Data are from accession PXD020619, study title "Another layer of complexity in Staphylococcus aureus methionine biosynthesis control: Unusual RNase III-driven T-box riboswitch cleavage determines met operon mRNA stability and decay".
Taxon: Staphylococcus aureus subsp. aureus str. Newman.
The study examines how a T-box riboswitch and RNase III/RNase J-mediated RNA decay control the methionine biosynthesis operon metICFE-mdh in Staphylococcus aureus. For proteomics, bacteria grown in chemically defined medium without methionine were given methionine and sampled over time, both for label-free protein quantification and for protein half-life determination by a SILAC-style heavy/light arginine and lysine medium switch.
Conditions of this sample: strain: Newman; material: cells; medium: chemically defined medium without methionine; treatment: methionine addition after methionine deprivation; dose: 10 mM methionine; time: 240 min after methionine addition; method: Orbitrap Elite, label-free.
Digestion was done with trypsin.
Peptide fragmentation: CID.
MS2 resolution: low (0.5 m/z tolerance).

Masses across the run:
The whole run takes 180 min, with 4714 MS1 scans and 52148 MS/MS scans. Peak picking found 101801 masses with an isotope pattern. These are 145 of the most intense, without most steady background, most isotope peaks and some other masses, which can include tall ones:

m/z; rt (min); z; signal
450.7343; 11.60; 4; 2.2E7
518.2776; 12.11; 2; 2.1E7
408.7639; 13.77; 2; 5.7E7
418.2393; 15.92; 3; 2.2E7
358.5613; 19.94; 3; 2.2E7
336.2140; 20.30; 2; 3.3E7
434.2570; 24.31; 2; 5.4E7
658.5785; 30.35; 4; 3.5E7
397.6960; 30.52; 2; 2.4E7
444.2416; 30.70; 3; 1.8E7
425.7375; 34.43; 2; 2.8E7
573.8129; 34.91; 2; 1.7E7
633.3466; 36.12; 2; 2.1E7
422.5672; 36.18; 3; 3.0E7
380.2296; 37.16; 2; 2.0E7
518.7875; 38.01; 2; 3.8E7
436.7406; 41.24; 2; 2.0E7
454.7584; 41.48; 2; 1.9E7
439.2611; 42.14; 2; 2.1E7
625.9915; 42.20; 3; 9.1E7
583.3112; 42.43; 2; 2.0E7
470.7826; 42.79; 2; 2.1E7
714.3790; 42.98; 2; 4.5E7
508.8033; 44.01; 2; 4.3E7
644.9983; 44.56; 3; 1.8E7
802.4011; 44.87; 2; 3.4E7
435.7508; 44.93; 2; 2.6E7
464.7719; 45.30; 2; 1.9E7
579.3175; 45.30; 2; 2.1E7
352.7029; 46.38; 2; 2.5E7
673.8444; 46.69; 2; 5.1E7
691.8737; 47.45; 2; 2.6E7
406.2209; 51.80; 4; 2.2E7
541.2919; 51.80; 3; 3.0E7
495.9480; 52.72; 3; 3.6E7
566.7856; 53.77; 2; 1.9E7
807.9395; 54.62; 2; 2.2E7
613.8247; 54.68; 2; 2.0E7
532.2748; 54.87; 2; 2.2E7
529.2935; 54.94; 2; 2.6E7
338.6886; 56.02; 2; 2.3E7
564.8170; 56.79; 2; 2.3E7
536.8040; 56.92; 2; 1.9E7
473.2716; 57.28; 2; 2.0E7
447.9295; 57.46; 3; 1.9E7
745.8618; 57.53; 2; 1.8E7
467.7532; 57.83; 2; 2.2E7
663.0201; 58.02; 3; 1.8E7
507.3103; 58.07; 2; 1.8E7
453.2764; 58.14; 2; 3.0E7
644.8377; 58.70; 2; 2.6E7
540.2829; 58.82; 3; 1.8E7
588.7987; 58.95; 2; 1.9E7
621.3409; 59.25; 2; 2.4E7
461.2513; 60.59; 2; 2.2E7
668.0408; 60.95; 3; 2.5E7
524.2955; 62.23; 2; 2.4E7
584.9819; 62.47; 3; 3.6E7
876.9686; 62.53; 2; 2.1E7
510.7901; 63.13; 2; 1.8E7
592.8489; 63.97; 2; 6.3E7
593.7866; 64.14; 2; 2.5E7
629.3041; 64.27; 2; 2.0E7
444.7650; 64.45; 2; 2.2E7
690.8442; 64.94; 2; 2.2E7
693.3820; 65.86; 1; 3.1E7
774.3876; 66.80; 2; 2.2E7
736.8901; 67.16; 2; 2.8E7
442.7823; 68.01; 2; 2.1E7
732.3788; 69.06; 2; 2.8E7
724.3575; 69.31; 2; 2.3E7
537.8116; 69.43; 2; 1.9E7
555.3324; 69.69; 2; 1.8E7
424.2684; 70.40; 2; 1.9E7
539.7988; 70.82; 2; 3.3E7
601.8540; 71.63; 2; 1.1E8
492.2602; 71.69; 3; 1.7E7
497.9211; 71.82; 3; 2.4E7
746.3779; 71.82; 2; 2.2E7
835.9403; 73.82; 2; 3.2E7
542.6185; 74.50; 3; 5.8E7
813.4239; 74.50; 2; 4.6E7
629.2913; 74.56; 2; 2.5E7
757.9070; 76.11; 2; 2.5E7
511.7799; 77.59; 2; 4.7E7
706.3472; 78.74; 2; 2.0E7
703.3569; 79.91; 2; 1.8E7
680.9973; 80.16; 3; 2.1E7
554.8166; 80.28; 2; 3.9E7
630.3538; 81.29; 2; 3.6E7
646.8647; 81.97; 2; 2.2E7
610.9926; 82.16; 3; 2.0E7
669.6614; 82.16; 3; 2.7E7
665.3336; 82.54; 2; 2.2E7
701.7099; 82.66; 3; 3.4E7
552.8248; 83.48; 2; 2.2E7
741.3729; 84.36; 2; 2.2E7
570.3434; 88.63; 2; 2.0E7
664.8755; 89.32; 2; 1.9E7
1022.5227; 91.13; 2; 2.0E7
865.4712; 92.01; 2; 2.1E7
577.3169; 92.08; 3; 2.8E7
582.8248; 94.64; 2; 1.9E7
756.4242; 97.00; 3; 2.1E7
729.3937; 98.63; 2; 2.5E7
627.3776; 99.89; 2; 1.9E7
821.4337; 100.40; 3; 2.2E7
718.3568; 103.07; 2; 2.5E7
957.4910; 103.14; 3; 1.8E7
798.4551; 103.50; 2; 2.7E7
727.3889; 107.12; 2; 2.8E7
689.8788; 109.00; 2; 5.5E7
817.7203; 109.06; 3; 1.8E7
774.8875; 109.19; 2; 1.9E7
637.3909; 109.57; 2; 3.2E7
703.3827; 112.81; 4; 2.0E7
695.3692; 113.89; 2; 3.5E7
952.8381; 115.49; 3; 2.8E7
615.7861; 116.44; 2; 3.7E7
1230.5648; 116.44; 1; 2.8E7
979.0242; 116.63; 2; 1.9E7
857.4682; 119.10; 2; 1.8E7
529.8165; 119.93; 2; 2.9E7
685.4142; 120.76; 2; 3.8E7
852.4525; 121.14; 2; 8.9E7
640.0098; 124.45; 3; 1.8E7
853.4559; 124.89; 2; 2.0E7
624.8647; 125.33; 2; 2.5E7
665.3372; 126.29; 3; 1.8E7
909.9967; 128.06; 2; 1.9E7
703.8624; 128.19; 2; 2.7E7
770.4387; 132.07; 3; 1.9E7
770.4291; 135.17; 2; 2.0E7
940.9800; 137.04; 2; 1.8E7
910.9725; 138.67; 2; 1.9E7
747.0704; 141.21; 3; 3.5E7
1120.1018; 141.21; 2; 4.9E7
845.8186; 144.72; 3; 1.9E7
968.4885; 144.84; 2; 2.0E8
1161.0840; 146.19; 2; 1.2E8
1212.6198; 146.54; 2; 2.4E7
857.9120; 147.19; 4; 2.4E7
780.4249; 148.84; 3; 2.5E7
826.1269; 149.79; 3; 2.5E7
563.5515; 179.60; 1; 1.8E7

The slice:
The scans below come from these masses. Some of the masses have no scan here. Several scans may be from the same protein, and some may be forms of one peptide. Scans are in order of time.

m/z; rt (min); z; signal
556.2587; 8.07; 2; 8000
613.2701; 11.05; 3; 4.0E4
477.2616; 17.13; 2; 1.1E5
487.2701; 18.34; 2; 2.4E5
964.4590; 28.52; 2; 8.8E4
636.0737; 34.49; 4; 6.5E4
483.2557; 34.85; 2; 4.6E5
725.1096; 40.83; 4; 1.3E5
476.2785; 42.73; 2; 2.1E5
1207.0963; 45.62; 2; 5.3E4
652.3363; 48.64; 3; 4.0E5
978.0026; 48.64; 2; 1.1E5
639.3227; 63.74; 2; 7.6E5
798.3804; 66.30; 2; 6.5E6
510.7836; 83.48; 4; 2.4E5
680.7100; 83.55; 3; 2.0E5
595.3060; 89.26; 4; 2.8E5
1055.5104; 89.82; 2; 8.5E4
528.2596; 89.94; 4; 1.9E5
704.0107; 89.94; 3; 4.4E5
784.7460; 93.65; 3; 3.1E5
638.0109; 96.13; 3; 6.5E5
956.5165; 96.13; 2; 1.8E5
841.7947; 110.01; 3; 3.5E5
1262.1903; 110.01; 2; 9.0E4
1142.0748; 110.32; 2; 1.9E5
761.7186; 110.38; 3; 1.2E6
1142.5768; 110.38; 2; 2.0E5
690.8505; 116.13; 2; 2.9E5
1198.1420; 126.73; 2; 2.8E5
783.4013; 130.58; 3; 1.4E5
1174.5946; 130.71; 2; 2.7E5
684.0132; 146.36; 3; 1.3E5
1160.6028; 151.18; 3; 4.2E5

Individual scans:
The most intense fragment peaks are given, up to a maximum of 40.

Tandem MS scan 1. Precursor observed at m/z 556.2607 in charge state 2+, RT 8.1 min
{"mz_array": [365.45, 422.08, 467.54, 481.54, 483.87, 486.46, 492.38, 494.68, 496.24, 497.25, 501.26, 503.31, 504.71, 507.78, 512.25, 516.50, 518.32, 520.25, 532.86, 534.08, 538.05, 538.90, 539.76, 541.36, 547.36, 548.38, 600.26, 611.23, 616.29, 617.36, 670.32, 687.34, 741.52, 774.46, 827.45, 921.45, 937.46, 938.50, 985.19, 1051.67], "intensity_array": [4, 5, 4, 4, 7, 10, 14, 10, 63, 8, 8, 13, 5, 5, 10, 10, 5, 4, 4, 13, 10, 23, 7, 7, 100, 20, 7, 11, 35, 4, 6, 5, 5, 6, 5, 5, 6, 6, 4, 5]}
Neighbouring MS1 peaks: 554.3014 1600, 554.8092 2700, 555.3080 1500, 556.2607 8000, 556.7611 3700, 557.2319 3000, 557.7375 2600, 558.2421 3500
Peaks accounted for:
* 496.24 = y4
* 611.23 = y5
* 827.45 = y7
* 501.26 = b4
* 616.29 = b5
* 687.34 = b6
* 774.46 = b7
* 938.50 = y8-NH3
* 670.32 = b6-NH3
* 547.36 = precursor-H2O 2+
* 497.25 = y4 M+1
* 617.36 = b5 M+1
Rank 1: RQSEDASYR [confident]

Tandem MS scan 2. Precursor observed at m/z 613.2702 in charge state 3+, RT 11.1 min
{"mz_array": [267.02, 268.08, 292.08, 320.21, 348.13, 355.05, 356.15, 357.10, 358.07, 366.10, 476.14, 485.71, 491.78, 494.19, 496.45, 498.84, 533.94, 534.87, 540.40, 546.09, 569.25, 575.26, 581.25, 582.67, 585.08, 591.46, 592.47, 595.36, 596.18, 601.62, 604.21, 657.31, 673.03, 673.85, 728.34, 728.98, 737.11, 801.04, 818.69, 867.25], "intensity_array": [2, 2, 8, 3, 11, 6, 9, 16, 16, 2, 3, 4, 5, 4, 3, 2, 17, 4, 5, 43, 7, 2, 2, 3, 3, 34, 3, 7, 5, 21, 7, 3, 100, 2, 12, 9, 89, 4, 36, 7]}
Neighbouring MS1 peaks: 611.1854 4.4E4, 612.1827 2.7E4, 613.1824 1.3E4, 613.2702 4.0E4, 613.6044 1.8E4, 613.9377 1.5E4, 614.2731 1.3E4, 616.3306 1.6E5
Peaks accounted for:
* 533.94 = y8 2+
* 591.46 = y9 2+
* 673.03 = y10 2+
* 737.11 = y11 2+
* 818.69 = y12 2+
* 546.09 = y12 3+
* 366.10 = b3
* 494.19 = b4
* 657.31 = b5
* 348.13 = b3-H2O
* 476.14 = b4-H2O
* 356.15 = y5 2+ or y8 3+
Rank 1: DSYQYDNQNQNHRR [confident]

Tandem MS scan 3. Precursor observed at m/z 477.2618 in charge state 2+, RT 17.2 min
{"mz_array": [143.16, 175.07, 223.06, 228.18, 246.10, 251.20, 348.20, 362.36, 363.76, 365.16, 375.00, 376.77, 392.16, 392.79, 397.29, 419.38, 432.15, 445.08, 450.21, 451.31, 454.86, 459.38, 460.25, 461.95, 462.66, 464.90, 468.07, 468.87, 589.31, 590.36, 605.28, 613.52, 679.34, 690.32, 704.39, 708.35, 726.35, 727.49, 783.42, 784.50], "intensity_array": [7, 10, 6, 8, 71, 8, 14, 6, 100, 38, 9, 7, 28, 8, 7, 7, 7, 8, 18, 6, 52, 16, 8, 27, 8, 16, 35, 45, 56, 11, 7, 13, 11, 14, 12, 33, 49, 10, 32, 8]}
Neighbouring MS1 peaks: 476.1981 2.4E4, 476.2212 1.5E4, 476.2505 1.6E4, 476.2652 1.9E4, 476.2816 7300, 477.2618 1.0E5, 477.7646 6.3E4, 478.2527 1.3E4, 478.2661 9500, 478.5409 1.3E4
Peaks accounted for: no ion series assigned
Rank 1: none found

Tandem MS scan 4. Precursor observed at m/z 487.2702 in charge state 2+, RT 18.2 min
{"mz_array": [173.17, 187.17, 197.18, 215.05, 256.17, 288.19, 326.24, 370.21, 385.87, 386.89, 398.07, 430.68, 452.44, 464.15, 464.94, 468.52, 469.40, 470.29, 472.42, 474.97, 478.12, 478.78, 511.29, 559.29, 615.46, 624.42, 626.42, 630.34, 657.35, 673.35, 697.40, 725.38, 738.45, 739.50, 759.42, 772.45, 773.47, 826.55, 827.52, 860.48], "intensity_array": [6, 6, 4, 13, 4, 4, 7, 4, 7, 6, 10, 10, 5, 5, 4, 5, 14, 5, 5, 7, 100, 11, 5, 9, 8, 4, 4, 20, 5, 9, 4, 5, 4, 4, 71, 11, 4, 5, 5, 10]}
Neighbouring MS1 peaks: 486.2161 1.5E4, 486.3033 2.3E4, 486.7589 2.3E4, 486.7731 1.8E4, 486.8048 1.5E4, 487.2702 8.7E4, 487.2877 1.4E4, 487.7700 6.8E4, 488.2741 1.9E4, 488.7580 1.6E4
Peaks accounted for:
* 559.29 = y5
* 630.34 = y6
* 759.42 = y7
* 860.48 = y8
* 430.68 = y8 2+
* 215.05 = b2
* 827.52 = b8
* 197.18 = b2-H2O
* 326.24 = b3-H2O
* 511.29 = b5-H2O
* 626.42 = b6-NH3
* 697.40 = b7-NH3
* 187.17 = a2
* 478.12 = precursor-H2O 2+
Rank 1: LTEANNALK [confident]

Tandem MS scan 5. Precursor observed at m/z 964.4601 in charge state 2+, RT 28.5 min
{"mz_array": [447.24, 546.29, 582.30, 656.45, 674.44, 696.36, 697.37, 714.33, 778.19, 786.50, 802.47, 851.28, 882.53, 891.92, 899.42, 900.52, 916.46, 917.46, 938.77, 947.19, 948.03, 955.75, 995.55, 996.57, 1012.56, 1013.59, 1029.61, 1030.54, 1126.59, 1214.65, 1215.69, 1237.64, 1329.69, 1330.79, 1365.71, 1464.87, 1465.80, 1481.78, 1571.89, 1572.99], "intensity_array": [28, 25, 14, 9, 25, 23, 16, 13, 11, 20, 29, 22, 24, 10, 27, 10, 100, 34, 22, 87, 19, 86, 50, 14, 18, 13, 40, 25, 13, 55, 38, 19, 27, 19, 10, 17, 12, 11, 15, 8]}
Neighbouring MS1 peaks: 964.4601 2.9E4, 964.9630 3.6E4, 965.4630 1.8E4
Peaks accounted for:
* 447.24 = y4
* 546.29 = y5
* 674.44 = y6
* 802.47 = y7
* 916.46 = y8
* 1029.61 = y9
* 1214.65 = y11
* 1329.69 = y12
* 1571.89 = y14
* 786.50 = y14 2+
* 851.28 = y15 2+
* 714.33 = b6
* 899.42 = b8
* 1012.56 = b9
* 1126.59 = b10
* 1481.78 = b13
* 582.30 = b5-NH3
* 696.36 = b6-H2O
* 995.55 = b9-NH3
* 1237.64 = b11-NH3
* 1365.71 = b12-NH3
* 656.45 = y6-H2O or y12-H2O 2+
* 955.75 = precursor-H2O 2+
* 900.52 = b8 M+1
* 917.46 = y8 M+1
* 996.57 = b9-NH3 M+1
* 1013.59 = b9 M+1
* 1030.54 = y9 M+1
* 1215.69 = y11 M+1
* 1330.79 = y12 M+1
* 1572.99 = y14 M+1
Rank 1: QVENQDGQINQQVDNAK [confident]

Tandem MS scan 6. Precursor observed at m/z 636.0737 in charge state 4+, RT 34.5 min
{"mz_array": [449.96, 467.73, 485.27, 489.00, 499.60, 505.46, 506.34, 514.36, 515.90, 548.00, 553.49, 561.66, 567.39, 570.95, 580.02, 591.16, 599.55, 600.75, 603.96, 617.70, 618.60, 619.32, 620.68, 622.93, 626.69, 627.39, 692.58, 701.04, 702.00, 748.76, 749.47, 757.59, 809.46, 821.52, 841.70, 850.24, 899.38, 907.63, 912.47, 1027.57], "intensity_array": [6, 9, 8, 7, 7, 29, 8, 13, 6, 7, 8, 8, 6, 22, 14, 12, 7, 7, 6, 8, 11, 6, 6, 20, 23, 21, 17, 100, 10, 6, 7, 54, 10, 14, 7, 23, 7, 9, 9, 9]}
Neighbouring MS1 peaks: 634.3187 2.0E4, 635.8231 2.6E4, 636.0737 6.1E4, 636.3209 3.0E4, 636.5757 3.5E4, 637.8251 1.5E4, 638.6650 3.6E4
Peaks accounted for:
* 515.90 = y9 2+
* 580.02 = y10 2+
* 701.04 = y12 2+
* 467.73 = y12 3+
* 757.59 = y13 2+
* 821.52 = y14 2+
* 850.24 = y15 2+
* 907.63 = y16 2+
* 485.27 = b4
* 899.38 = b8
* 1027.57 = b9
* 514.36 = b9 2+
* 570.95 = b10 2+
* 505.46 = y13 3+ or b9-H2O 2+
Rank 1: KQVENQDGQINQQVDNAKENIK at M+1 [confident]

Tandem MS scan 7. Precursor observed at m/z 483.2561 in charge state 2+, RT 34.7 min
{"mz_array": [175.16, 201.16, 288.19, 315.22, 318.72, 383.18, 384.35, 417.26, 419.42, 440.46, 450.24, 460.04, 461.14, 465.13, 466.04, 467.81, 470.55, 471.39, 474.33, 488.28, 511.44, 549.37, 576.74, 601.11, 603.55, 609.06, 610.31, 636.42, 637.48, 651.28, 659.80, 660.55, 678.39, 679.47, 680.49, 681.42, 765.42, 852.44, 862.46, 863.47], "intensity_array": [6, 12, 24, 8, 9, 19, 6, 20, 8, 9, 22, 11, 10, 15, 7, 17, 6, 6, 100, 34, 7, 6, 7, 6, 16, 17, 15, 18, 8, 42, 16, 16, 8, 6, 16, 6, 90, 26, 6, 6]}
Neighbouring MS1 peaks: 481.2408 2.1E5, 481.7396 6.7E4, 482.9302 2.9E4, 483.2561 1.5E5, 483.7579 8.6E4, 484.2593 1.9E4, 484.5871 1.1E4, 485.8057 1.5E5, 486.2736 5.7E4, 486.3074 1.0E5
Peaks accounted for:
* 175.16 = y1
* 288.19 = y2
* 417.26 = y3
* 488.28 = y4
* 651.28 = y5
* 765.42 = y6
* 383.18 = y6 2+
* 852.44 = y7
* 201.16 = b2
* 315.22 = b3
* 549.37 = b5
* 678.39 = b6
* 450.24 = a4
* 474.33 = precursor-H2O 2+
Rank 1: LSNYAELR [confident]

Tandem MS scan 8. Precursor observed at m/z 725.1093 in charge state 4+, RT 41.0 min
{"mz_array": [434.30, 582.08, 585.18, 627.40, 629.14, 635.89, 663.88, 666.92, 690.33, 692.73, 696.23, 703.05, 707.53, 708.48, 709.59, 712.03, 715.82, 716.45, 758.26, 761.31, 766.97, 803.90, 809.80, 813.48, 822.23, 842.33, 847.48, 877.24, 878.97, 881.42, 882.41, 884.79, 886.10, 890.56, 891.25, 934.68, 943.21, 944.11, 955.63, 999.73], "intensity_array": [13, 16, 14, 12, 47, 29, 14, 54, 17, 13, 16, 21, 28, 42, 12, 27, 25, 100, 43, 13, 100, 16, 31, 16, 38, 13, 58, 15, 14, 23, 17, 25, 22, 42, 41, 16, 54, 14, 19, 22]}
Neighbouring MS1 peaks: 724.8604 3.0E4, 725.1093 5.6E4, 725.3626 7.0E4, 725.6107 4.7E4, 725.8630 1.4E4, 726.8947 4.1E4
Peaks accounted for:
* 708.48 = y12 2+
* 758.26 = y13 2+
* 822.23 = y14 2+
* 886.10 = y15 2+
* 943.21 = y16 2+
* 629.14 = y16 3+
* 999.73 = y17 2+
* 666.92 = y17 3+
* 766.97 = y20 3+
* 809.80 = y21 3+
* 890.56 = y23 3+
* 891.25 = b16 2+
* 955.63 = b17 2+
* 696.23 = b6-H2O
* 881.42 = b8-H2O
Rank 1: QVENQDGQINQQVDNAKENIKNNQK at M+1 [leaning]

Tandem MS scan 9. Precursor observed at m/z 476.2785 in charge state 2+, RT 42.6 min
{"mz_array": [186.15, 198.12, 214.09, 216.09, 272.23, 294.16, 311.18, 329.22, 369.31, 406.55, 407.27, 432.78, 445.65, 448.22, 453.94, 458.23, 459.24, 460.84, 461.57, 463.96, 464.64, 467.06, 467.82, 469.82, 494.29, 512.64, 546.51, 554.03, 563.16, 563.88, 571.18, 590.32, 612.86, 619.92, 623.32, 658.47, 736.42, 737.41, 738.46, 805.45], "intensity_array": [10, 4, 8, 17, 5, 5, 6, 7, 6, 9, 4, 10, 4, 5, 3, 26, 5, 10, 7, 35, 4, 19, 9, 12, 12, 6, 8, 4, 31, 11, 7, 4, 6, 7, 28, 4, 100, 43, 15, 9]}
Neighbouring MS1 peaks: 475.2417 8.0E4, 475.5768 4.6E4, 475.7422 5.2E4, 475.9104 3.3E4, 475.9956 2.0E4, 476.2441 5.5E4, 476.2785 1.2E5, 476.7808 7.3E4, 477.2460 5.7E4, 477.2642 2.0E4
Peaks accounted for:
* 294.16 = y2
* 407.27 = y3
* 494.29 = y4
* 623.32 = y5
* 736.42 = y6
* 432.78 = y7 2+
* 216.09 = b2
* 329.22 = b3
* 458.23 = b4
* 658.47 = b6
* 805.45 = b7
* 198.12 = b2-H2O
* 311.18 = b3-H2O
* 467.06 = precursor-H2O 2+
* 459.24 = b4 M+1
* 737.41 = y6 M+1
Rank 1: SKLESLFK [confident]

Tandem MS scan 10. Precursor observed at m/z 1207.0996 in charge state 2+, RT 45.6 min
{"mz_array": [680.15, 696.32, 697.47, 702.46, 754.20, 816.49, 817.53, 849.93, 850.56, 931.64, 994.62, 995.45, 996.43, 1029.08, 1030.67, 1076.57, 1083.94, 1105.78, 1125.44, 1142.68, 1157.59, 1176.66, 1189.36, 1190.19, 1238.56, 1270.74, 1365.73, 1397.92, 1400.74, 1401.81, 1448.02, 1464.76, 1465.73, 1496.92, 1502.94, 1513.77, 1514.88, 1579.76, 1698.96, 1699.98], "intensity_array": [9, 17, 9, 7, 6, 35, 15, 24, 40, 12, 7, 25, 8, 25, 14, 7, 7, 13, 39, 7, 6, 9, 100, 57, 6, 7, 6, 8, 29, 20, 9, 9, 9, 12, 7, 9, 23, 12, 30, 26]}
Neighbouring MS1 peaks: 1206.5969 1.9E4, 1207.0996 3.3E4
Peaks accounted for:
* 702.46 = y6
* 816.49 = y7
* 931.64 = y8
* 1030.67 = y9
* 1400.74 = y12
* 1513.77 = y13
* 1698.96 = y15
* 849.93 = y15 2+
* 1142.68 = y20 2+
* 1496.92 = y13-NH3
* 696.32 = b6-H2O
* 754.20 = b7-NH3
* 994.62 = b9-H2O
* 995.45 = b9-NH3
* 1365.73 = b12-NH3
* 1464.76 = b13-NH3
* 1579.76 = b14-NH3
* 817.53 = y7 M+1
* 996.43 = b9-NH3 M+1
* 1401.81 = y12 M+1
* 1465.73 = b13-NH3 M+1
* 1699.98 = y15 M+1
Rank 1: QVENQDGQINQQVDNAKENIK at M+1 [leaning]; alternatively QVEN[Deamidated]QDGQINQQVDNAKENIK [doubtful]
Either deamidation, or the instrument picked a heavier isotope.

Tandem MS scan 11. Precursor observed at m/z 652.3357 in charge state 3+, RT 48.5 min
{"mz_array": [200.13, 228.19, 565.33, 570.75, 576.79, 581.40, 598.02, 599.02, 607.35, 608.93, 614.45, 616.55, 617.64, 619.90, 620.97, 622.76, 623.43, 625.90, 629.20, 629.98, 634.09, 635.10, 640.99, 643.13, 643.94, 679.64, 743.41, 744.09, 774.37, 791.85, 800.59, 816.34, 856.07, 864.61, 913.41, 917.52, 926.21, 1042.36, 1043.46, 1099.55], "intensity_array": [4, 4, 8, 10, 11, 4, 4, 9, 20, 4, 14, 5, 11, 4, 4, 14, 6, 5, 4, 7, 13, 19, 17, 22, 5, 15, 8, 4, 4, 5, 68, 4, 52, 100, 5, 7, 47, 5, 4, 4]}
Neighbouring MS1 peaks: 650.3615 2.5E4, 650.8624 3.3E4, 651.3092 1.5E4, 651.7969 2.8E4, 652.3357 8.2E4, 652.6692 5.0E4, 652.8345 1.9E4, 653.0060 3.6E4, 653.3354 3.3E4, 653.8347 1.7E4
Peaks accounted for:
* 774.37 = y6
* 565.33 = y9 2+
* 622.76 = y10 2+
* 679.64 = y11 2+
* 743.41 = y12 2+
* 800.59 = y13 2+
* 864.61 = y14 2+
* 576.79 = y14 3+
* 228.19 = b2
* 629.20 = y5-NH3
* 570.75 = y14-H2O 3+
* 581.40 = b5-NH3
* 200.13 = a2
Rank 1: NLQNQIDNLKQQEQNK [fairly confident]

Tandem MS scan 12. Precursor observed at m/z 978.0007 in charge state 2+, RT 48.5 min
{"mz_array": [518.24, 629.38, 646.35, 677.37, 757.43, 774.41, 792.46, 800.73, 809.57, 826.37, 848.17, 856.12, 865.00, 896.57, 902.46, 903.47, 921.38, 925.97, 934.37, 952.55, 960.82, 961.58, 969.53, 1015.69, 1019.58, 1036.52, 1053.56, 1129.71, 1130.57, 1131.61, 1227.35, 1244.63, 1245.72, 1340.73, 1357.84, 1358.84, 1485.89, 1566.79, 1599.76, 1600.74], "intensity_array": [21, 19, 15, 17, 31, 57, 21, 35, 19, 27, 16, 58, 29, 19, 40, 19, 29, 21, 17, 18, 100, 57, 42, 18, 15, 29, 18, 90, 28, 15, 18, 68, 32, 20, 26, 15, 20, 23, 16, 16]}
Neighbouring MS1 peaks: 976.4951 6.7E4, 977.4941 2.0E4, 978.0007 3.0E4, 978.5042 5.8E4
Peaks accounted for:
* 518.24 = y4
* 646.35 = y5
* 774.41 = y6
* 902.46 = y7
* 1015.69 = y8
* 1129.71 = y9
* 1244.63 = y10
* 1357.84 = y11
* 1485.89 = y12
* 1599.76 = y13
* 800.73 = y13 2+
* 826.37 = b7
* 1053.56 = b9
* 1566.79 = b13
* 848.17 = b14 2+
* 629.38 = y5-NH3
* 1340.73 = y11-NH3
* 1036.52 = b9-NH3
* 903.47 = y7 M+1
* 1130.57 = y9 M+1
* 1245.72 = y10 M+1
* 1358.84 = y11 M+1
* 1600.74 = y13 M+1
Rank 1: NLQNQIDNLKQQEQNK [confident]

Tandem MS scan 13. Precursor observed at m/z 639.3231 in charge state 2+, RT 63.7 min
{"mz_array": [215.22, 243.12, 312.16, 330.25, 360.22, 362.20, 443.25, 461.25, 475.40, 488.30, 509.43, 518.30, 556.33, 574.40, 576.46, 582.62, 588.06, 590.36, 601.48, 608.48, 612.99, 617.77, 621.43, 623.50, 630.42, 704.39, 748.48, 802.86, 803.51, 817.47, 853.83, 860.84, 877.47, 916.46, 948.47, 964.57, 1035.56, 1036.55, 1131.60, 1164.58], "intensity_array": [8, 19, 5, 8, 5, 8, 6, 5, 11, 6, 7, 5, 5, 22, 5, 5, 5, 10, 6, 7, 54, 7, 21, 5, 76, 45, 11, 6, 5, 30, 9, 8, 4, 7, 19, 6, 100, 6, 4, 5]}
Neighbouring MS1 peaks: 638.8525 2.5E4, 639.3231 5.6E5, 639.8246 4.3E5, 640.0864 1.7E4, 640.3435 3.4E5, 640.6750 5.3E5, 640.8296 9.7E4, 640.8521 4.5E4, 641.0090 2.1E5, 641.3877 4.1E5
Peaks accounted for:
* 362.20 = y3
* 475.40 = y4
* 590.36 = y5
* 704.39 = y6
* 817.47 = y7
* 948.47 = y8
* 1035.56 = y9
* 518.30 = y9 2+
* 1164.58 = y10
* 243.12 = b2
* 330.25 = b3
* 461.25 = b4
* 574.40 = b5
* 803.51 = b7
* 916.46 = b8
* 1131.60 = b10
* 509.43 = y9-H2O 2+
* 312.16 = b3-H2O
* 443.25 = b4-H2O
* 556.33 = b5-H2O
* 215.22 = a2
* 630.42 = precursor-H2O 2+
* 1036.55 = y9 M+1
Rank 1: IESMLNDINTK [confident]

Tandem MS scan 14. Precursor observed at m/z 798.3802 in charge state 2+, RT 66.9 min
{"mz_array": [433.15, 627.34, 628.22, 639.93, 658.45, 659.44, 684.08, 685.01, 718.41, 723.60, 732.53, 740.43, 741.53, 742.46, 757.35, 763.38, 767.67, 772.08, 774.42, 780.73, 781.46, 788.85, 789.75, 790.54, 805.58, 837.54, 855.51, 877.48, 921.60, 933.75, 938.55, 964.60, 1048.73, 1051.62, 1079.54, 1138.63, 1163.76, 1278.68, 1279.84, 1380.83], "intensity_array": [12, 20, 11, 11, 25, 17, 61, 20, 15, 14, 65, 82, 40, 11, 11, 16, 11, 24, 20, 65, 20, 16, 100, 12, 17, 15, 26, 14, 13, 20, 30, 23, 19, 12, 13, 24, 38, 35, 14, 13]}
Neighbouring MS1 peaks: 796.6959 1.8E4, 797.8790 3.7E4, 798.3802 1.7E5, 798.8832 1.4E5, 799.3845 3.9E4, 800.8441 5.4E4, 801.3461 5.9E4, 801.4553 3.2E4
Relative to scan 9, the neutral mass is about 644.20 Da heavier. Recurring here: scan 9's b6 and b7. Moved by the same mass: scan 9's y2 to 938.55 (y9 here), y3 to 1051.62 (y10 here), y4 to 1138.63 (y11 here), y6 to 1380.83 (y13 here).
Peaks accounted for:
* 938.55 = y9
* 1051.62 = y10
* 1138.63 = y11
* 1380.83 = y13
* 658.45 = b6
* 805.58 = b7
* 933.75 = b8
* 1048.73 = b9
* 1163.76 = b10
* 1278.68 = b11
* 639.93 = b11 2+
* 732.53 = b14 2+
* 774.42 = y8-NH3
* 789.75 = precursor-H2O 2+
* 1279.84 = b11 M+1
Rank 1: SKLESLFKDDN[Deamidated]GGAN [confident]

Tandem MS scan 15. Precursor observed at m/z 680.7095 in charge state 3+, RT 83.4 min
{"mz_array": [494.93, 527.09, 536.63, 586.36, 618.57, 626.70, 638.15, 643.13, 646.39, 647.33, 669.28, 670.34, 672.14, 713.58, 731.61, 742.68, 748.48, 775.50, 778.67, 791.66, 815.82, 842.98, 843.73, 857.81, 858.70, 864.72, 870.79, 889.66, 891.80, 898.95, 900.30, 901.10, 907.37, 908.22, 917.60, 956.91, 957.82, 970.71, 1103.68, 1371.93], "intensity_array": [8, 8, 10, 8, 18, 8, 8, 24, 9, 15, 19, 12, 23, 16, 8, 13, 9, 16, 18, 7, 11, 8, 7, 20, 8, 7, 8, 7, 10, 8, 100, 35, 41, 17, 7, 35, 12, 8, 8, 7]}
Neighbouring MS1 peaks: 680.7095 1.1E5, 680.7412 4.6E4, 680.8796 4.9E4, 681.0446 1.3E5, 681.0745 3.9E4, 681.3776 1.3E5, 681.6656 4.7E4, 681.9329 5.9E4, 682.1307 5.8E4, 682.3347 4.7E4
Peaks accounted for:
* 618.57 = y5
* 731.61 = y6
* 917.60 = y7
* 1103.68 = y9
* 778.67 = y14 2+
* 842.98 = y15 2+
* 900.30 = y16 2+
* 643.13 = y17 3+
* 527.09 = b10 2+
* 713.58 = y6-H2O
* 970.71 = y8-H2O
* 646.39 = b12-H2O 2+
Rank 1: IKNEGQPAVDAWLETLKK [confident]

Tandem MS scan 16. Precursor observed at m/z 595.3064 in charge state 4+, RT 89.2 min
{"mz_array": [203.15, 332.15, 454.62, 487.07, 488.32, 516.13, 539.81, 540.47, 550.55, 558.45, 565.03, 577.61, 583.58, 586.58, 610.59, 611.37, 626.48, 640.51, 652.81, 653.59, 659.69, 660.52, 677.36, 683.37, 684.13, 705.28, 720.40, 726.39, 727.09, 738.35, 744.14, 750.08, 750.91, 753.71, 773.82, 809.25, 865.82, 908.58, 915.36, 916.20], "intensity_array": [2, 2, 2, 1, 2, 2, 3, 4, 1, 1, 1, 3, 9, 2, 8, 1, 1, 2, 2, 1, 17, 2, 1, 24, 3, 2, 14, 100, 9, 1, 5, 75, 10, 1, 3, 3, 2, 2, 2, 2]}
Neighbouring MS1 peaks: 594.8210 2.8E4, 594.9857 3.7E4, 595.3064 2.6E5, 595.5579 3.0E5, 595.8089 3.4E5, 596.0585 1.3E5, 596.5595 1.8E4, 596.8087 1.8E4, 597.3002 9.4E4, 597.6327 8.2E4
Peaks accounted for:
* 583.58 = y11 2+
* 773.82 = y14 2+
* 516.13 = y14 3+
* 809.25 = y15 2+
* 539.81 = y15 3+
* 865.82 = y16 2+
* 577.61 = y16 3+
* 915.36 = y17 2+
* 610.59 = y17 3+
* 659.69 = y18 3+
* 683.37 = y19 3+
* 726.39 = y20 3+
* 750.08 = y21 3+
* 720.40 = y20-H2O 3+ or y20-NH3 3+
Rank 1: MAEAFVLAHELGHAGHFTLAQK [confident]

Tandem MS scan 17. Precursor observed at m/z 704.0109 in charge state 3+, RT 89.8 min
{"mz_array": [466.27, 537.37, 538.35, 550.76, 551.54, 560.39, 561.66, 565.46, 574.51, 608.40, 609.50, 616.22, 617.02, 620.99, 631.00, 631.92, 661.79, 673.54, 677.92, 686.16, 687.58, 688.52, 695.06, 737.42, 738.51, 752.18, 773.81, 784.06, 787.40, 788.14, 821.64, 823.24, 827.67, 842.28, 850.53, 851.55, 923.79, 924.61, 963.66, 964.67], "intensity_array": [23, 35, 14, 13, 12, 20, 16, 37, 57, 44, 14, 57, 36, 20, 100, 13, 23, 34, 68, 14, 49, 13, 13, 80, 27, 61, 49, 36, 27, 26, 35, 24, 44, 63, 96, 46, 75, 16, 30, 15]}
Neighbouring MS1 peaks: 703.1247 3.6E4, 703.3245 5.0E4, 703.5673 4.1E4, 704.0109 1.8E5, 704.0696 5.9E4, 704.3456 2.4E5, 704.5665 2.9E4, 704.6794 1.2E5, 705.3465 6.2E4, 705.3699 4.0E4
Peaks accounted for:
* 466.27 = y3
* 537.37 = y4
* 608.40 = y5
* 737.42 = y6
* 850.53 = y7
* 963.66 = y8
* 550.76 = y9 2+
* 773.81 = y13 2+
* 842.28 = y14 2+
* 923.79 = y15 2+
* 616.22 = y15 3+
* 574.51 = b9 2+
* 631.00 = b10 2+
* 687.58 = b11 2+
* 752.18 = b12 2+
* 787.40 = b13 2+
* 823.24 = b14 2+
* 565.46 = b4 or b9-H2O 2+
* 538.35 = y4 M+1
* 609.50 = y5 M+1
* 738.51 = y6 M+1
* 851.55 = y7 M+1
* 964.67 = y8 M+1
Rank 1: TYYHNMVTHLLEAAYQR [confident]

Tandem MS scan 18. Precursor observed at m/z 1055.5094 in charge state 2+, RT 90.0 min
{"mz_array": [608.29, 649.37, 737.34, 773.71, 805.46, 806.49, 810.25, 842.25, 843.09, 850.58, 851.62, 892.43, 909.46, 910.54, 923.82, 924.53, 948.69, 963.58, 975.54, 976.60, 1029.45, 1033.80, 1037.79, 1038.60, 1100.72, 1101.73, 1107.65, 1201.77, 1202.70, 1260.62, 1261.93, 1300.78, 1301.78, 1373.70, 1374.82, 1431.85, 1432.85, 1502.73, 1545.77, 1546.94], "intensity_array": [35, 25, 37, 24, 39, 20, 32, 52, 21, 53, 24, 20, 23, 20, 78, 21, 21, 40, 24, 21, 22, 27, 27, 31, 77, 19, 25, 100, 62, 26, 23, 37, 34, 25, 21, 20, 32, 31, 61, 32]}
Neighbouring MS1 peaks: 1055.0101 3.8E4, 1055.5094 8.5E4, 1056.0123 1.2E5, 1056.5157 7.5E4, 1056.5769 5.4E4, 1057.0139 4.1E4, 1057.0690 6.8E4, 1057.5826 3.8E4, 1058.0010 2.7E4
Same neutral mass as scan 17, in a different charge state and at about the same time. Recurring here: scan 17's y5, y6, y7, y8, y13 2+, y14 2+ and y15 2+.
Peaks accounted for:
* 608.29 = y5
* 737.34 = y6
* 850.58 = y7
* 963.58 = y8
* 1100.72 = y9
* 1201.77 = y10
* 1300.78 = y11
* 1431.85 = y12
* 1545.77 = y13
* 773.71 = y13 2+
* 842.25 = y14 2+
* 923.82 = y15 2+
* 810.25 = b6
* 909.46 = b7
* 1260.62 = b10
* 1373.70 = b11
* 1502.73 = b12
* 892.43 = b7-NH3
* 851.62 = y7 M+1
* 1101.73 = y9 M+1
* 1202.70 = y10 M+1
* 1301.78 = y11 M+1
* 1374.82 = b11 M+1
* 1546.94 = y13 M+1
Rank 1: TYYHNMVTHLLEAAYQR [confident]

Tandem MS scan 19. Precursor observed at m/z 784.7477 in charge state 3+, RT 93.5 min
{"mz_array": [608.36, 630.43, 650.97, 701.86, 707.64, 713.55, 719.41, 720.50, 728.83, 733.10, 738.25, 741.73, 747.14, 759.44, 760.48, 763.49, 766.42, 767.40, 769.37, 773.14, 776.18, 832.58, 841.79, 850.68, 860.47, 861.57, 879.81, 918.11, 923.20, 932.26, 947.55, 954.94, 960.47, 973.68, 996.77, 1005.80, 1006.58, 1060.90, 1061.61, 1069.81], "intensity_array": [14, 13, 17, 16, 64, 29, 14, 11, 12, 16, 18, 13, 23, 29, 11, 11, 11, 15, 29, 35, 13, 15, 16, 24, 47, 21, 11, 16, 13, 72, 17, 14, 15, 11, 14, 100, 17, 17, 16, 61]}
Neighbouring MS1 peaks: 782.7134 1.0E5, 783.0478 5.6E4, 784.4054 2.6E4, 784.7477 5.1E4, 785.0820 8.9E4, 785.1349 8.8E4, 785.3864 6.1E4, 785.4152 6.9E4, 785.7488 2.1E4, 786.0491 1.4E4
Against scan 4, the neutral mass is about 1378.70 Da heavier. The peaks in common include that scan's y6, y7 and y8.
Peaks accounted for:
* 630.43 = y6
* 759.44 = y7
* 860.47 = y8
* 973.68 = y9
* 608.36 = y11 2+
* 728.83 = y13 2+
* 850.68 = y15 2+
* 932.26 = y16 2+
* 1005.80 = y17 2+
* 1069.81 = y18 2+
* 747.14 = b12 2+ or y19 3+
* 760.48 = y7 M+1
* 861.57 = y8 M+1
Rank 1: LTQFYQDQINKLTEANNALK [confident]

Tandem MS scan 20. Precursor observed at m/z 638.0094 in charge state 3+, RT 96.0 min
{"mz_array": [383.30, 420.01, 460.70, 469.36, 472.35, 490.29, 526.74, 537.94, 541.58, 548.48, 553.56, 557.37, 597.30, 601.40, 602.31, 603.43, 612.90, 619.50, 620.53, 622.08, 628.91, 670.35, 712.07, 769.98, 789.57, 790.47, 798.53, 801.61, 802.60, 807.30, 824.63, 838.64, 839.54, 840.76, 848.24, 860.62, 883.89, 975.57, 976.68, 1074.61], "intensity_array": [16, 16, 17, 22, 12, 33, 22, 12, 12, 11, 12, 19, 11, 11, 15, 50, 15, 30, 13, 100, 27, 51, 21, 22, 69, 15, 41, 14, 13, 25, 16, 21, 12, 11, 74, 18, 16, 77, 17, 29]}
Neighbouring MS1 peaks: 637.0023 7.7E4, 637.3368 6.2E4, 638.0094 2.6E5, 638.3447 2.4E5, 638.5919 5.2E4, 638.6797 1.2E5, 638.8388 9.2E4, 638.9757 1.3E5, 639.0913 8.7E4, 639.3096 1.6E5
Compared with scan 15, the neutral mass is about 128.10 Da lighter. Shared peaks include that scan's b10 2+. Shifted by that mass: scan 15's y5 to 490.29 (y4 here), y6 to 603.43 (y5 here), y7 to 789.57 (y6 here), y9 to 975.57 (y8 here).
Peaks accounted for:
* 490.29 = y4
* 603.43 = y5
* 789.57 = y6
* 860.62 = y7
* 975.57 = y8
* 1074.61 = y9
* 537.94 = y9 2+
* 622.08 = y11 2+
* 670.35 = b6
* 838.64 = b8
* 420.01 = b8 2+
* 469.36 = b9 2+
* 526.74 = b10 2+
* 712.07 = b13 2+
* 883.89 = b16 2+
* 472.35 = y4-H2O
* 553.56 = b11-H2O 2+
* 790.47 = y6 M+1
* 839.54 = b8 M+1
* 976.68 = y8 M+1
Rank 1: IKNEGQPAVDAWLETLK [confident]

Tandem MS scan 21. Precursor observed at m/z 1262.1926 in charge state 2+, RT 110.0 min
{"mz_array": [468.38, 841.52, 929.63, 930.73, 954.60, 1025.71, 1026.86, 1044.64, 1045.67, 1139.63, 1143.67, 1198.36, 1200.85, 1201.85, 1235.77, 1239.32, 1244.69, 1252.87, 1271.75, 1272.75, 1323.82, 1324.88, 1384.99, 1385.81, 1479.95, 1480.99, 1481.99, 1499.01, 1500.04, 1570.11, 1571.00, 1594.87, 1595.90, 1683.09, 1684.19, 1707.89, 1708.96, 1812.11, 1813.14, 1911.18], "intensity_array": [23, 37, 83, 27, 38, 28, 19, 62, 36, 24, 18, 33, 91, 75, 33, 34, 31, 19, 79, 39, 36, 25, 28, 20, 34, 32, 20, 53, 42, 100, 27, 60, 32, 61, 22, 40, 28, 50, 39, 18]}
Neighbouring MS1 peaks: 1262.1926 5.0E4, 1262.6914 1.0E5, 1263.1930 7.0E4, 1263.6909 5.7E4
Peaks accounted for:
* 929.63 = y8
* 1044.64 = y9
* 1143.67 = y10
* 1200.85 = y11
* 1271.75 = y12
* 1384.99 = y13
* 1499.01 = y14
* 1570.11 = y15
* 1683.09 = y16
* 1812.11 = y17
* 1911.18 = y18
* 1198.36 = y24 2+
* 841.52 = b9
* 954.60 = b10
* 1025.71 = b11
* 1139.63 = b12
* 1252.87 = b13
* 1323.82 = b14
* 1479.95 = b16
* 1594.87 = b17
* 1707.89 = b18
* 468.38 = y4-NH3
* 1235.77 = b13-NH3
* 930.73 = y8 M+1
* 1026.86 = b11 M+1
* 1045.67 = y9 M+1
* 1201.85 = y11 M+1
* 1272.75 = y12 M+1
* 1324.88 = b14 M+1
* 1385.81 = y13 M+1
* 1480.99 = b16 M+1
* 1500.04 = y14 M+1
* 1571.00 = y15 M+1
* 1595.90 = b17 M+1
* 1684.19 = y16 M+1
* 1708.96 = b18 M+1
* 1813.14 = y17 M+1
Rank 1: KGGSVSPVELANIAGVDITTEQPLK [confident]

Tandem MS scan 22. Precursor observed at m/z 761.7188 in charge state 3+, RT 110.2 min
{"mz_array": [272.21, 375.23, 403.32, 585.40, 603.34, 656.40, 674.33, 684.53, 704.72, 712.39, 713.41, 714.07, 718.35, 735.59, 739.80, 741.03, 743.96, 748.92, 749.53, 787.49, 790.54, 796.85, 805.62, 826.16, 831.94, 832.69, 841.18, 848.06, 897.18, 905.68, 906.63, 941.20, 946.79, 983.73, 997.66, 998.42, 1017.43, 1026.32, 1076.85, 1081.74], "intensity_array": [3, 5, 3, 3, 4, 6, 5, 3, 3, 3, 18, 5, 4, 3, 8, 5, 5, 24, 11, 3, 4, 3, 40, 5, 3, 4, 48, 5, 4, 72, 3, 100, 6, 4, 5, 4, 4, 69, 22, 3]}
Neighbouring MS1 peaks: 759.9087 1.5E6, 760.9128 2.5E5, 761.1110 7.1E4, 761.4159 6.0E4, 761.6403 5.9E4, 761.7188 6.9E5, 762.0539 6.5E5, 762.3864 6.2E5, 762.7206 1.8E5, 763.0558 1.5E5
Peaks accounted for:
* 713.41 = y6
* 748.92 = y14 2+
* 805.62 = y15 2+
* 841.18 = y16 2+
* 905.68 = y17 2+
* 941.20 = y18 2+
* 997.66 = y19 2+
* 1026.32 = y20 2+
* 1076.85 = y21 2+
* 403.32 = b4
* 603.34 = b6
* 674.33 = b7
* 787.49 = b8
* 272.21 = b3-H2O
* 375.23 = a4
Rank 1: MTGLAEAIANTVQAAQQHDSVK [confident]

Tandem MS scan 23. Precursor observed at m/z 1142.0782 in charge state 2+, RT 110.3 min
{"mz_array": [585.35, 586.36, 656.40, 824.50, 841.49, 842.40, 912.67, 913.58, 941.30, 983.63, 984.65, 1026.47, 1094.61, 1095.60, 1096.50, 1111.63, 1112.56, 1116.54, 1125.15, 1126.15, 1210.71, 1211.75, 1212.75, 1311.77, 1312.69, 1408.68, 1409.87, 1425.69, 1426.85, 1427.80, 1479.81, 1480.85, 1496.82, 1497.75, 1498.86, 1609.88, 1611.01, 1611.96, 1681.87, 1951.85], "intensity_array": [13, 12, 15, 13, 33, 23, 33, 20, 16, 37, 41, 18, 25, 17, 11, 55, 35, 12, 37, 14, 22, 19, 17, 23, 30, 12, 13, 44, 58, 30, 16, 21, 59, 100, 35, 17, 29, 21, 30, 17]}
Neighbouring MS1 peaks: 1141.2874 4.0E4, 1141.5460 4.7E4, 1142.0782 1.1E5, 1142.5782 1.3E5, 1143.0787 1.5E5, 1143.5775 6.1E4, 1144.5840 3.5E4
Peaks accounted for:
* 841.49 = y7
* 912.67 = y8
* 983.63 = y9
* 1111.63 = y10
* 1210.71 = y11
* 1311.77 = y12
* 1425.69 = y13
* 1496.82 = y14
* 1609.88 = y15
* 941.30 = y18 2+
* 1026.47 = y20 2+
* 824.50 = y7-NH3
* 1094.61 = y10-NH3
* 1408.68 = y13-NH3
* 1479.81 = y14-NH3
* 656.40 = b7-H2O
* 1681.87 = b17-NH3
* 585.35 = y5 or b6-H2O
* 842.40 = y7 M+1
* 913.58 = y8 M+1
* 1095.60 = y10-NH3 M+1
* 1112.56 = y10 M+1
* 1211.75 = y11 M+1
Rank 1: MTGLAEAIANTVQAAQQHDSVK [confident]

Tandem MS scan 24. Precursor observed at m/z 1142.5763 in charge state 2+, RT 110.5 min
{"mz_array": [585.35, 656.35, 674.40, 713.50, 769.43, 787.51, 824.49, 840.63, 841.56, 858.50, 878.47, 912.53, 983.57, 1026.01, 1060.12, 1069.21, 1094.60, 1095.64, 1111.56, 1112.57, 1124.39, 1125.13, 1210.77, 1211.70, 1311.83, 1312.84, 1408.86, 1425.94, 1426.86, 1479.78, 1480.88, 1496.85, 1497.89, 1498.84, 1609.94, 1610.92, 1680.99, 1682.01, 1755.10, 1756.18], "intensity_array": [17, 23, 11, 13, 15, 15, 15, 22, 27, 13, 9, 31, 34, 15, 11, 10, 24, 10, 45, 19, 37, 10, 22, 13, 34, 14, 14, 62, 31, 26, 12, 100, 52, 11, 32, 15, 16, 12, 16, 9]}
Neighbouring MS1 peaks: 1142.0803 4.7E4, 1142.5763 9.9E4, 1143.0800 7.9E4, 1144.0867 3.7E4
Peaks accounted for:
* 713.50 = y6
* 841.56 = y7
* 912.53 = y8
* 983.57 = y9
* 1111.56 = y10
* 1210.77 = y11
* 1311.83 = y12
* 1425.94 = y13
* 1496.85 = y14
* 1609.94 = y15
* 1680.99 = y16
* 674.40 = b7
* 787.51 = b8
* 858.50 = b9
* 1069.21 = b21 2+
* 824.49 = y7-NH3
* 1094.60 = y10-NH3
* 1408.86 = y13-NH3
* 1479.78 = y14-NH3
* 769.43 = b8-H2O
* 840.63 = b9-H2O
* 585.35 = y5 or b6-H2O
* 656.35 = b7-H2O or y12 2+
* 1095.64 = y10-NH3 M+1
* 1112.57 = y10 M+1
* 1211.70 = y11 M+1
* 1312.84 = y12 M+1
* 1426.86 = y13 M+1
* 1480.88 = y14-NH3 M+1
* 1497.89 = y14 M+1
* 1610.92 = y15 M+1
* 1682.01 = y16 M+1
Rank 1: MTGLAEAIANTVQAAQQHDSVK at M+1 [confident]

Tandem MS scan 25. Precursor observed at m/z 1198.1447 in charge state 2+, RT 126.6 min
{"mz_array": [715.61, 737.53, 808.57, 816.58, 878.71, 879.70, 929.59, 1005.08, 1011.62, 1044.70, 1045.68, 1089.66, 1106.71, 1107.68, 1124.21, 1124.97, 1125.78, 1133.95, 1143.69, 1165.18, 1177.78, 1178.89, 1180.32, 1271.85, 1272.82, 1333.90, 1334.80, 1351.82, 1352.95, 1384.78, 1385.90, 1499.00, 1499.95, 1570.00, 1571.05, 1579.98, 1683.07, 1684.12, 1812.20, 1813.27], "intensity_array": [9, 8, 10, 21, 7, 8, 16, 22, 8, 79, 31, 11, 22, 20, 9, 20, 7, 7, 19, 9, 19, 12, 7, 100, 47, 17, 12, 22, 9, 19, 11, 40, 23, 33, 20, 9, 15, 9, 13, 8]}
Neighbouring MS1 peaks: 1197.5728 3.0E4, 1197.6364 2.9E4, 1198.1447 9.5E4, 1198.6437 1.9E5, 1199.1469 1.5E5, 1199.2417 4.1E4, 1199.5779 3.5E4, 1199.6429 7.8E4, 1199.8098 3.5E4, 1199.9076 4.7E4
Against scan 21, the neutral mass is about 128.10 Da lighter. The peaks in common include that scan's y9, y10, y12, y13, y14, y15, y16 and y17. Moved by the same mass: scan 21's b12 to 1011.62 (b11 here), b16 to 1351.82 (b15 here), b18 to 1579.98 (b17 here).
Peaks accounted for:
* 715.61 = y6
* 816.58 = y7
* 929.59 = y8
* 1044.70 = y9
* 1143.69 = y10
* 1271.85 = y12
* 1384.78 = y13
* 1499.00 = y14
* 1570.00 = y15
* 1683.07 = y16
* 1812.20 = y17
* 1011.62 = b11
* 1351.82 = b15
* 1579.98 = b17
* 808.57 = b9-H2O
* 879.70 = b10-H2O
* 1106.71 = b12-H2O
* 1177.78 = b13-H2O
* 1333.90 = b15-H2O
* 1045.68 = y9 M+1
* 1178.89 = b13-H2O M+1
* 1272.82 = y12 M+1
* 1352.95 = b15 M+1
* 1385.90 = y13 M+1
* 1499.95 = y14 M+1
* 1571.05 = y15 M+1
* 1684.12 = y16 M+1
* 1813.27 = y17 M+1
Rank 1: GGSVSPVELANIAGVDITTEQPLK [fairly confident]

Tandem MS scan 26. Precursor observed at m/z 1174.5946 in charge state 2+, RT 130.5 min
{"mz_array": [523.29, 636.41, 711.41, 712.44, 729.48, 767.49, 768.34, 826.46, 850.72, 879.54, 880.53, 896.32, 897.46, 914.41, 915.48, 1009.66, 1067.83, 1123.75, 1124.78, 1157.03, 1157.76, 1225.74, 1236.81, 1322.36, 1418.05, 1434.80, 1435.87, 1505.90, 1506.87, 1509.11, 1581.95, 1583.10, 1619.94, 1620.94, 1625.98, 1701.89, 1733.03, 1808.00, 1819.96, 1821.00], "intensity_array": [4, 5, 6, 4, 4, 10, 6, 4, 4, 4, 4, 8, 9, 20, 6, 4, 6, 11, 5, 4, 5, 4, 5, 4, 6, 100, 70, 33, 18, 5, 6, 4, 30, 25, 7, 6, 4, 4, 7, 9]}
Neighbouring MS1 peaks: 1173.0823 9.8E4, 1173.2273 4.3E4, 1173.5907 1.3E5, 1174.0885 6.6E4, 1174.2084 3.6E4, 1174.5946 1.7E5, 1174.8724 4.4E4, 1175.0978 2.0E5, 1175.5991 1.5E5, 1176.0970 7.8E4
Peaks accounted for:
* 523.29 = y4
* 636.41 = y5
* 767.49 = y6
* 1009.66 = y8
* 1123.75 = y9
* 1236.81 = y10
* 1434.80 = y12
* 1505.90 = y13
* 1619.94 = y14
* 1733.03 = y15
* 1819.96 = y16
* 1067.83 = y19 2+
* 729.48 = b7
* 914.41 = b9
* 1225.74 = b12
* 1581.95 = b15
* 711.41 = b7-H2O
* 826.46 = b8-NH3
* 896.32 = b9-H2O
* 897.46 = b9-NH3
* 1808.00 = b17-H2O
* 768.34 = y6 M+1
* 915.48 = b9 M+1
* 1124.78 = y9 M+1
* 1435.87 = y12 M+1
* 1506.87 = y13 M+1
* 1583.10 = b15 M+1
* 1620.94 = y14 M+1
* 1821.00 = y16 M+1
Rank 1: VDQGESLNAPTLNEIMLNVYK [confident]

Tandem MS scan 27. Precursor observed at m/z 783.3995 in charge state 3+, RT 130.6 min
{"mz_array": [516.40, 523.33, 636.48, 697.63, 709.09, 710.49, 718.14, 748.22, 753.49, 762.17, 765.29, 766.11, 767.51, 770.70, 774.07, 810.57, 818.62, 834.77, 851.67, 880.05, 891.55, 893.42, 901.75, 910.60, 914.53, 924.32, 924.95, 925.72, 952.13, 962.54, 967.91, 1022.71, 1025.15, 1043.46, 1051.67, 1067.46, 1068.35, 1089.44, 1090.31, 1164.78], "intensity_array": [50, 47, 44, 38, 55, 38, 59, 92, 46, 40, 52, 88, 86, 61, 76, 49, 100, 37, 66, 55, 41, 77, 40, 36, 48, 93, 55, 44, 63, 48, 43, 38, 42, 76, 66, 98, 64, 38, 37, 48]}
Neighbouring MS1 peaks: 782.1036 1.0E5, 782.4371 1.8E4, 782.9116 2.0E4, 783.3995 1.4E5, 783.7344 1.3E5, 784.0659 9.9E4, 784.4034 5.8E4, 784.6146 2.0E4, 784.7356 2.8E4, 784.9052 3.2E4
The same neutral mass as scan 26, in a different charge state and at about the same time. Recurring here: scan 26's b9, y4, y5, y6 and y19 2+.
Peaks accounted for:
* 523.33 = y4
* 636.48 = y5
* 767.51 = y6
* 718.14 = y12 2+
* 753.49 = y13 2+
* 810.57 = y14 2+
* 910.60 = y16 2+
* 1067.46 = y19 2+
* 914.53 = b9
Rank 1: VDQGESLNAPTLNEIMLNVYK [fairly confident]

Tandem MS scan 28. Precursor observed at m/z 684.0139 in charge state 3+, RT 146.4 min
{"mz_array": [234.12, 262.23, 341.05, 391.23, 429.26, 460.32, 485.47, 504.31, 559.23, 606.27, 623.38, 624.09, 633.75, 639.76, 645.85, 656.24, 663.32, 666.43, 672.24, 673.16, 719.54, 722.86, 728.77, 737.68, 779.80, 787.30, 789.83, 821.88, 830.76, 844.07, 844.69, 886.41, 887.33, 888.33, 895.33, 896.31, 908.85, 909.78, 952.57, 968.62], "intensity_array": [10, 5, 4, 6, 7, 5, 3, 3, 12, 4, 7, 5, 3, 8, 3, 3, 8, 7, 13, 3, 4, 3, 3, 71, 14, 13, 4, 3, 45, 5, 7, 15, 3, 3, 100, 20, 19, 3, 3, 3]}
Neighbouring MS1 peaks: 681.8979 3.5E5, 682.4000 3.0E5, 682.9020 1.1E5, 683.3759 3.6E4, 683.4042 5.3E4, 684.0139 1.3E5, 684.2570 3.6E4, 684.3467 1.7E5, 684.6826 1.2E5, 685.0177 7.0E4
Peaks accounted for:
* 504.31 = y4
* 719.54 = y6
* 623.38 = y10 2+
* 737.68 = y12 2+
* 830.76 = y14 2+
* 895.33 = y15 2+
* 262.23 = b2
* 391.23 = b3
* 666.43 = b11 2+
* 952.57 = y8-NH3
* 460.32 = b4-H2O
* 559.23 = b5-H2O
* 234.12 = a2
* 787.30 = y13 2+ or b7-H2O
* 886.41 = y15-H2O 2+ or y15-NH3 2+
Rank 1: [Carbamidomethyl]-GFESVIDYLLHSQEVTR [leaning]

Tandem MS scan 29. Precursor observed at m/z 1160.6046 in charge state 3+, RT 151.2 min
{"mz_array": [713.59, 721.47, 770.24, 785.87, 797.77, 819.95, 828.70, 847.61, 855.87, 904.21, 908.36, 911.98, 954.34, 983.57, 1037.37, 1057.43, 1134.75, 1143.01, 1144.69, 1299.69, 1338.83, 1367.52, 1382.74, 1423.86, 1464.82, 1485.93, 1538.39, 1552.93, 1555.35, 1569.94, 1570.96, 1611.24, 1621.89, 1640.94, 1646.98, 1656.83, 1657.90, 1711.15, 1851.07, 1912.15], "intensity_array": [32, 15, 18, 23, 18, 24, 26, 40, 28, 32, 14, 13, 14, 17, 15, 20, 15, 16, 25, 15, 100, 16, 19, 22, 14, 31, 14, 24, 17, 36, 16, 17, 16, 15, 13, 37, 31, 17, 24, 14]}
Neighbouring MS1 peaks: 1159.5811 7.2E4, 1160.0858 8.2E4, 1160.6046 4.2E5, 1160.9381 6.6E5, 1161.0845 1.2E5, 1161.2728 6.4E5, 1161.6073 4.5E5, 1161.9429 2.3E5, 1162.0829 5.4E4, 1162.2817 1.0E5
Peaks accounted for:
* 797.77 = y7
* 1057.43 = y9
* 1144.69 = y10
* 1569.94 = y14
* 1656.83 = y15
* 713.59 = b13 2+
* 770.24 = b14 2+
* 1711.15 = b16
* 1552.93 = y14-NH3
* 1570.96 = y14 M+1
* 1657.90 = y15 M+1
Rank 1: [Gln->pyro-Glu]-QKPFQLSASVEQVLATLSPTLNSPYDLYGTTK [fairly confident]

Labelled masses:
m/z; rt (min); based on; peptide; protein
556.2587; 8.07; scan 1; RQSEDASYR; Uncharacterized protein (A0A0H3KAC7)
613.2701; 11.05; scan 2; DSYQYDNQNQNHRR; Uncharacterized protein (A0A0H3KAC7)
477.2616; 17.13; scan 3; unassigned; -
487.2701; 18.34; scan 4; LTEANNALK; Uncharacterized protein (A0A0H3KAC7)
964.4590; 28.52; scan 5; QVENQDGQINQQVDNAK; Uncharacterized protein (A0A0H3KAC7)
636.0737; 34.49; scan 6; KQVENQDGQINQQVDNAKENIK at M+1; Uncharacterized protein (A0A0H3KAC7)
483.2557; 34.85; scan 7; LSNYAELR; pepF
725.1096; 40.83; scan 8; QVENQDGQINQQVDNAKENIKNNQK at M+1 (uncertain); Uncharacterized protein (A0A0H3KAC7), if the peptide is right
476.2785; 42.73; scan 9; SKLESLFK; Uncharacterized protein (A0A0H3KAC7)
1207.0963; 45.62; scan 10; QVENQDGQINQQVDNAKENIK at M+1 (uncertain); Uncharacterized protein (A0A0H3KAC7), if the peptide is right
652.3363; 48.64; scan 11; NLQNQIDNLKQQEQNK; Uncharacterized protein (A0A0H3KAC7)
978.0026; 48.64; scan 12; NLQNQIDNLKQQEQNK; Uncharacterized protein (A0A0H3KAC7)
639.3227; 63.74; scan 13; IESMLNDINTK; Uncharacterized protein (A0A0H3KAC7)
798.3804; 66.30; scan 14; SKLESLFKDDN[Deamidated]GGAN; Uncharacterized protein (A0A0H3KAC7)
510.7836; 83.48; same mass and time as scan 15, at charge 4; IKNEGQPAVDAWLETLKK; pepF
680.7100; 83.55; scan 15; IKNEGQPAVDAWLETLKK; pepF
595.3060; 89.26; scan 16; MAEAFVLAHELGHAGHFTLAQK; pepF
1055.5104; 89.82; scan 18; TYYHNMVTHLLEAAYQR; pepF
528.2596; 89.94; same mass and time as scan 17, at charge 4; TYYHNMVTHLLEAAYQR; pepF
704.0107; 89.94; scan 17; TYYHNMVTHLLEAAYQR; pepF
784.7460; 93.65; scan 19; LTQFYQDQINKLTEANNALK; Uncharacterized protein (A0A0H3KAC7)
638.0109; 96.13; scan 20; IKNEGQPAVDAWLETLK; pepF
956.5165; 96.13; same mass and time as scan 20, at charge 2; IKNEGQPAVDAWLETLK; pepF
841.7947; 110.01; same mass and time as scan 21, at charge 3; KGGSVSPVELANIAGVDITTEQPLK; pepF
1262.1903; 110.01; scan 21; KGGSVSPVELANIAGVDITTEQPLK; pepF
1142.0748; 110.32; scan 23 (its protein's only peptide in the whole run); MTGLAEAIANTVQAAQQHDSVK; Phenol-soluble modulin beta 2 (A0A0H3KSC6) (rests on one peptide)
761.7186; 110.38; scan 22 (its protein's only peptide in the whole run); MTGLAEAIANTVQAAQQHDSVK; Phenol-soluble modulin beta 2 (A0A0H3KSC6) (rests on one peptide)
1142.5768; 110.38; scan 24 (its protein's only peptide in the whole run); MTGLAEAIANTVQAAQQHDSVK at M+1; Phenol-soluble modulin beta 2 (A0A0H3KSC6) (rests on one peptide)
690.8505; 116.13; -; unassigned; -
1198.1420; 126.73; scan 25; GGSVSPVELANIAGVDITTEQPLK; pepF
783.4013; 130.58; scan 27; VDQGESLNAPTLNEIMLNVYK; pepF
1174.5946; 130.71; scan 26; VDQGESLNAPTLNEIMLNVYK; pepF
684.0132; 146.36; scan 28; [Carbamidomethyl]-GFESVIDYLLHSQEVTR (uncertain); pepF, if the peptide is right
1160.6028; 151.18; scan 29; [Gln->pyro-Glu]-QKPFQLSASVEQVLATLSPTLNSPYDLYGTTK; pepF

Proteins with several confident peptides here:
- Scans 1, 2, 4, 5, 6, 9, 11, 12, 13, 14 and 19: 10 peptides of Uncharacterized protein (NWMN_2332, A0A0H3KAC7). These scans cover residues 9-30, 110-131, 142-157, 162-181, 189-199 and 205-219 of its 219 residues. Scans 8 and 10 may belong here too.
- Scans 7, 15, 16, 17, 18, 20, 21, 25, 26, 27 and 29: 9 peptides of Oligopeptidase F (pepF, A0A0H3KGB8). These scans cover residues 74-81, 143-174, 379-400, 450-466, 472-492 and 538-579 of its 604 residues. Scan 28 may belong here too.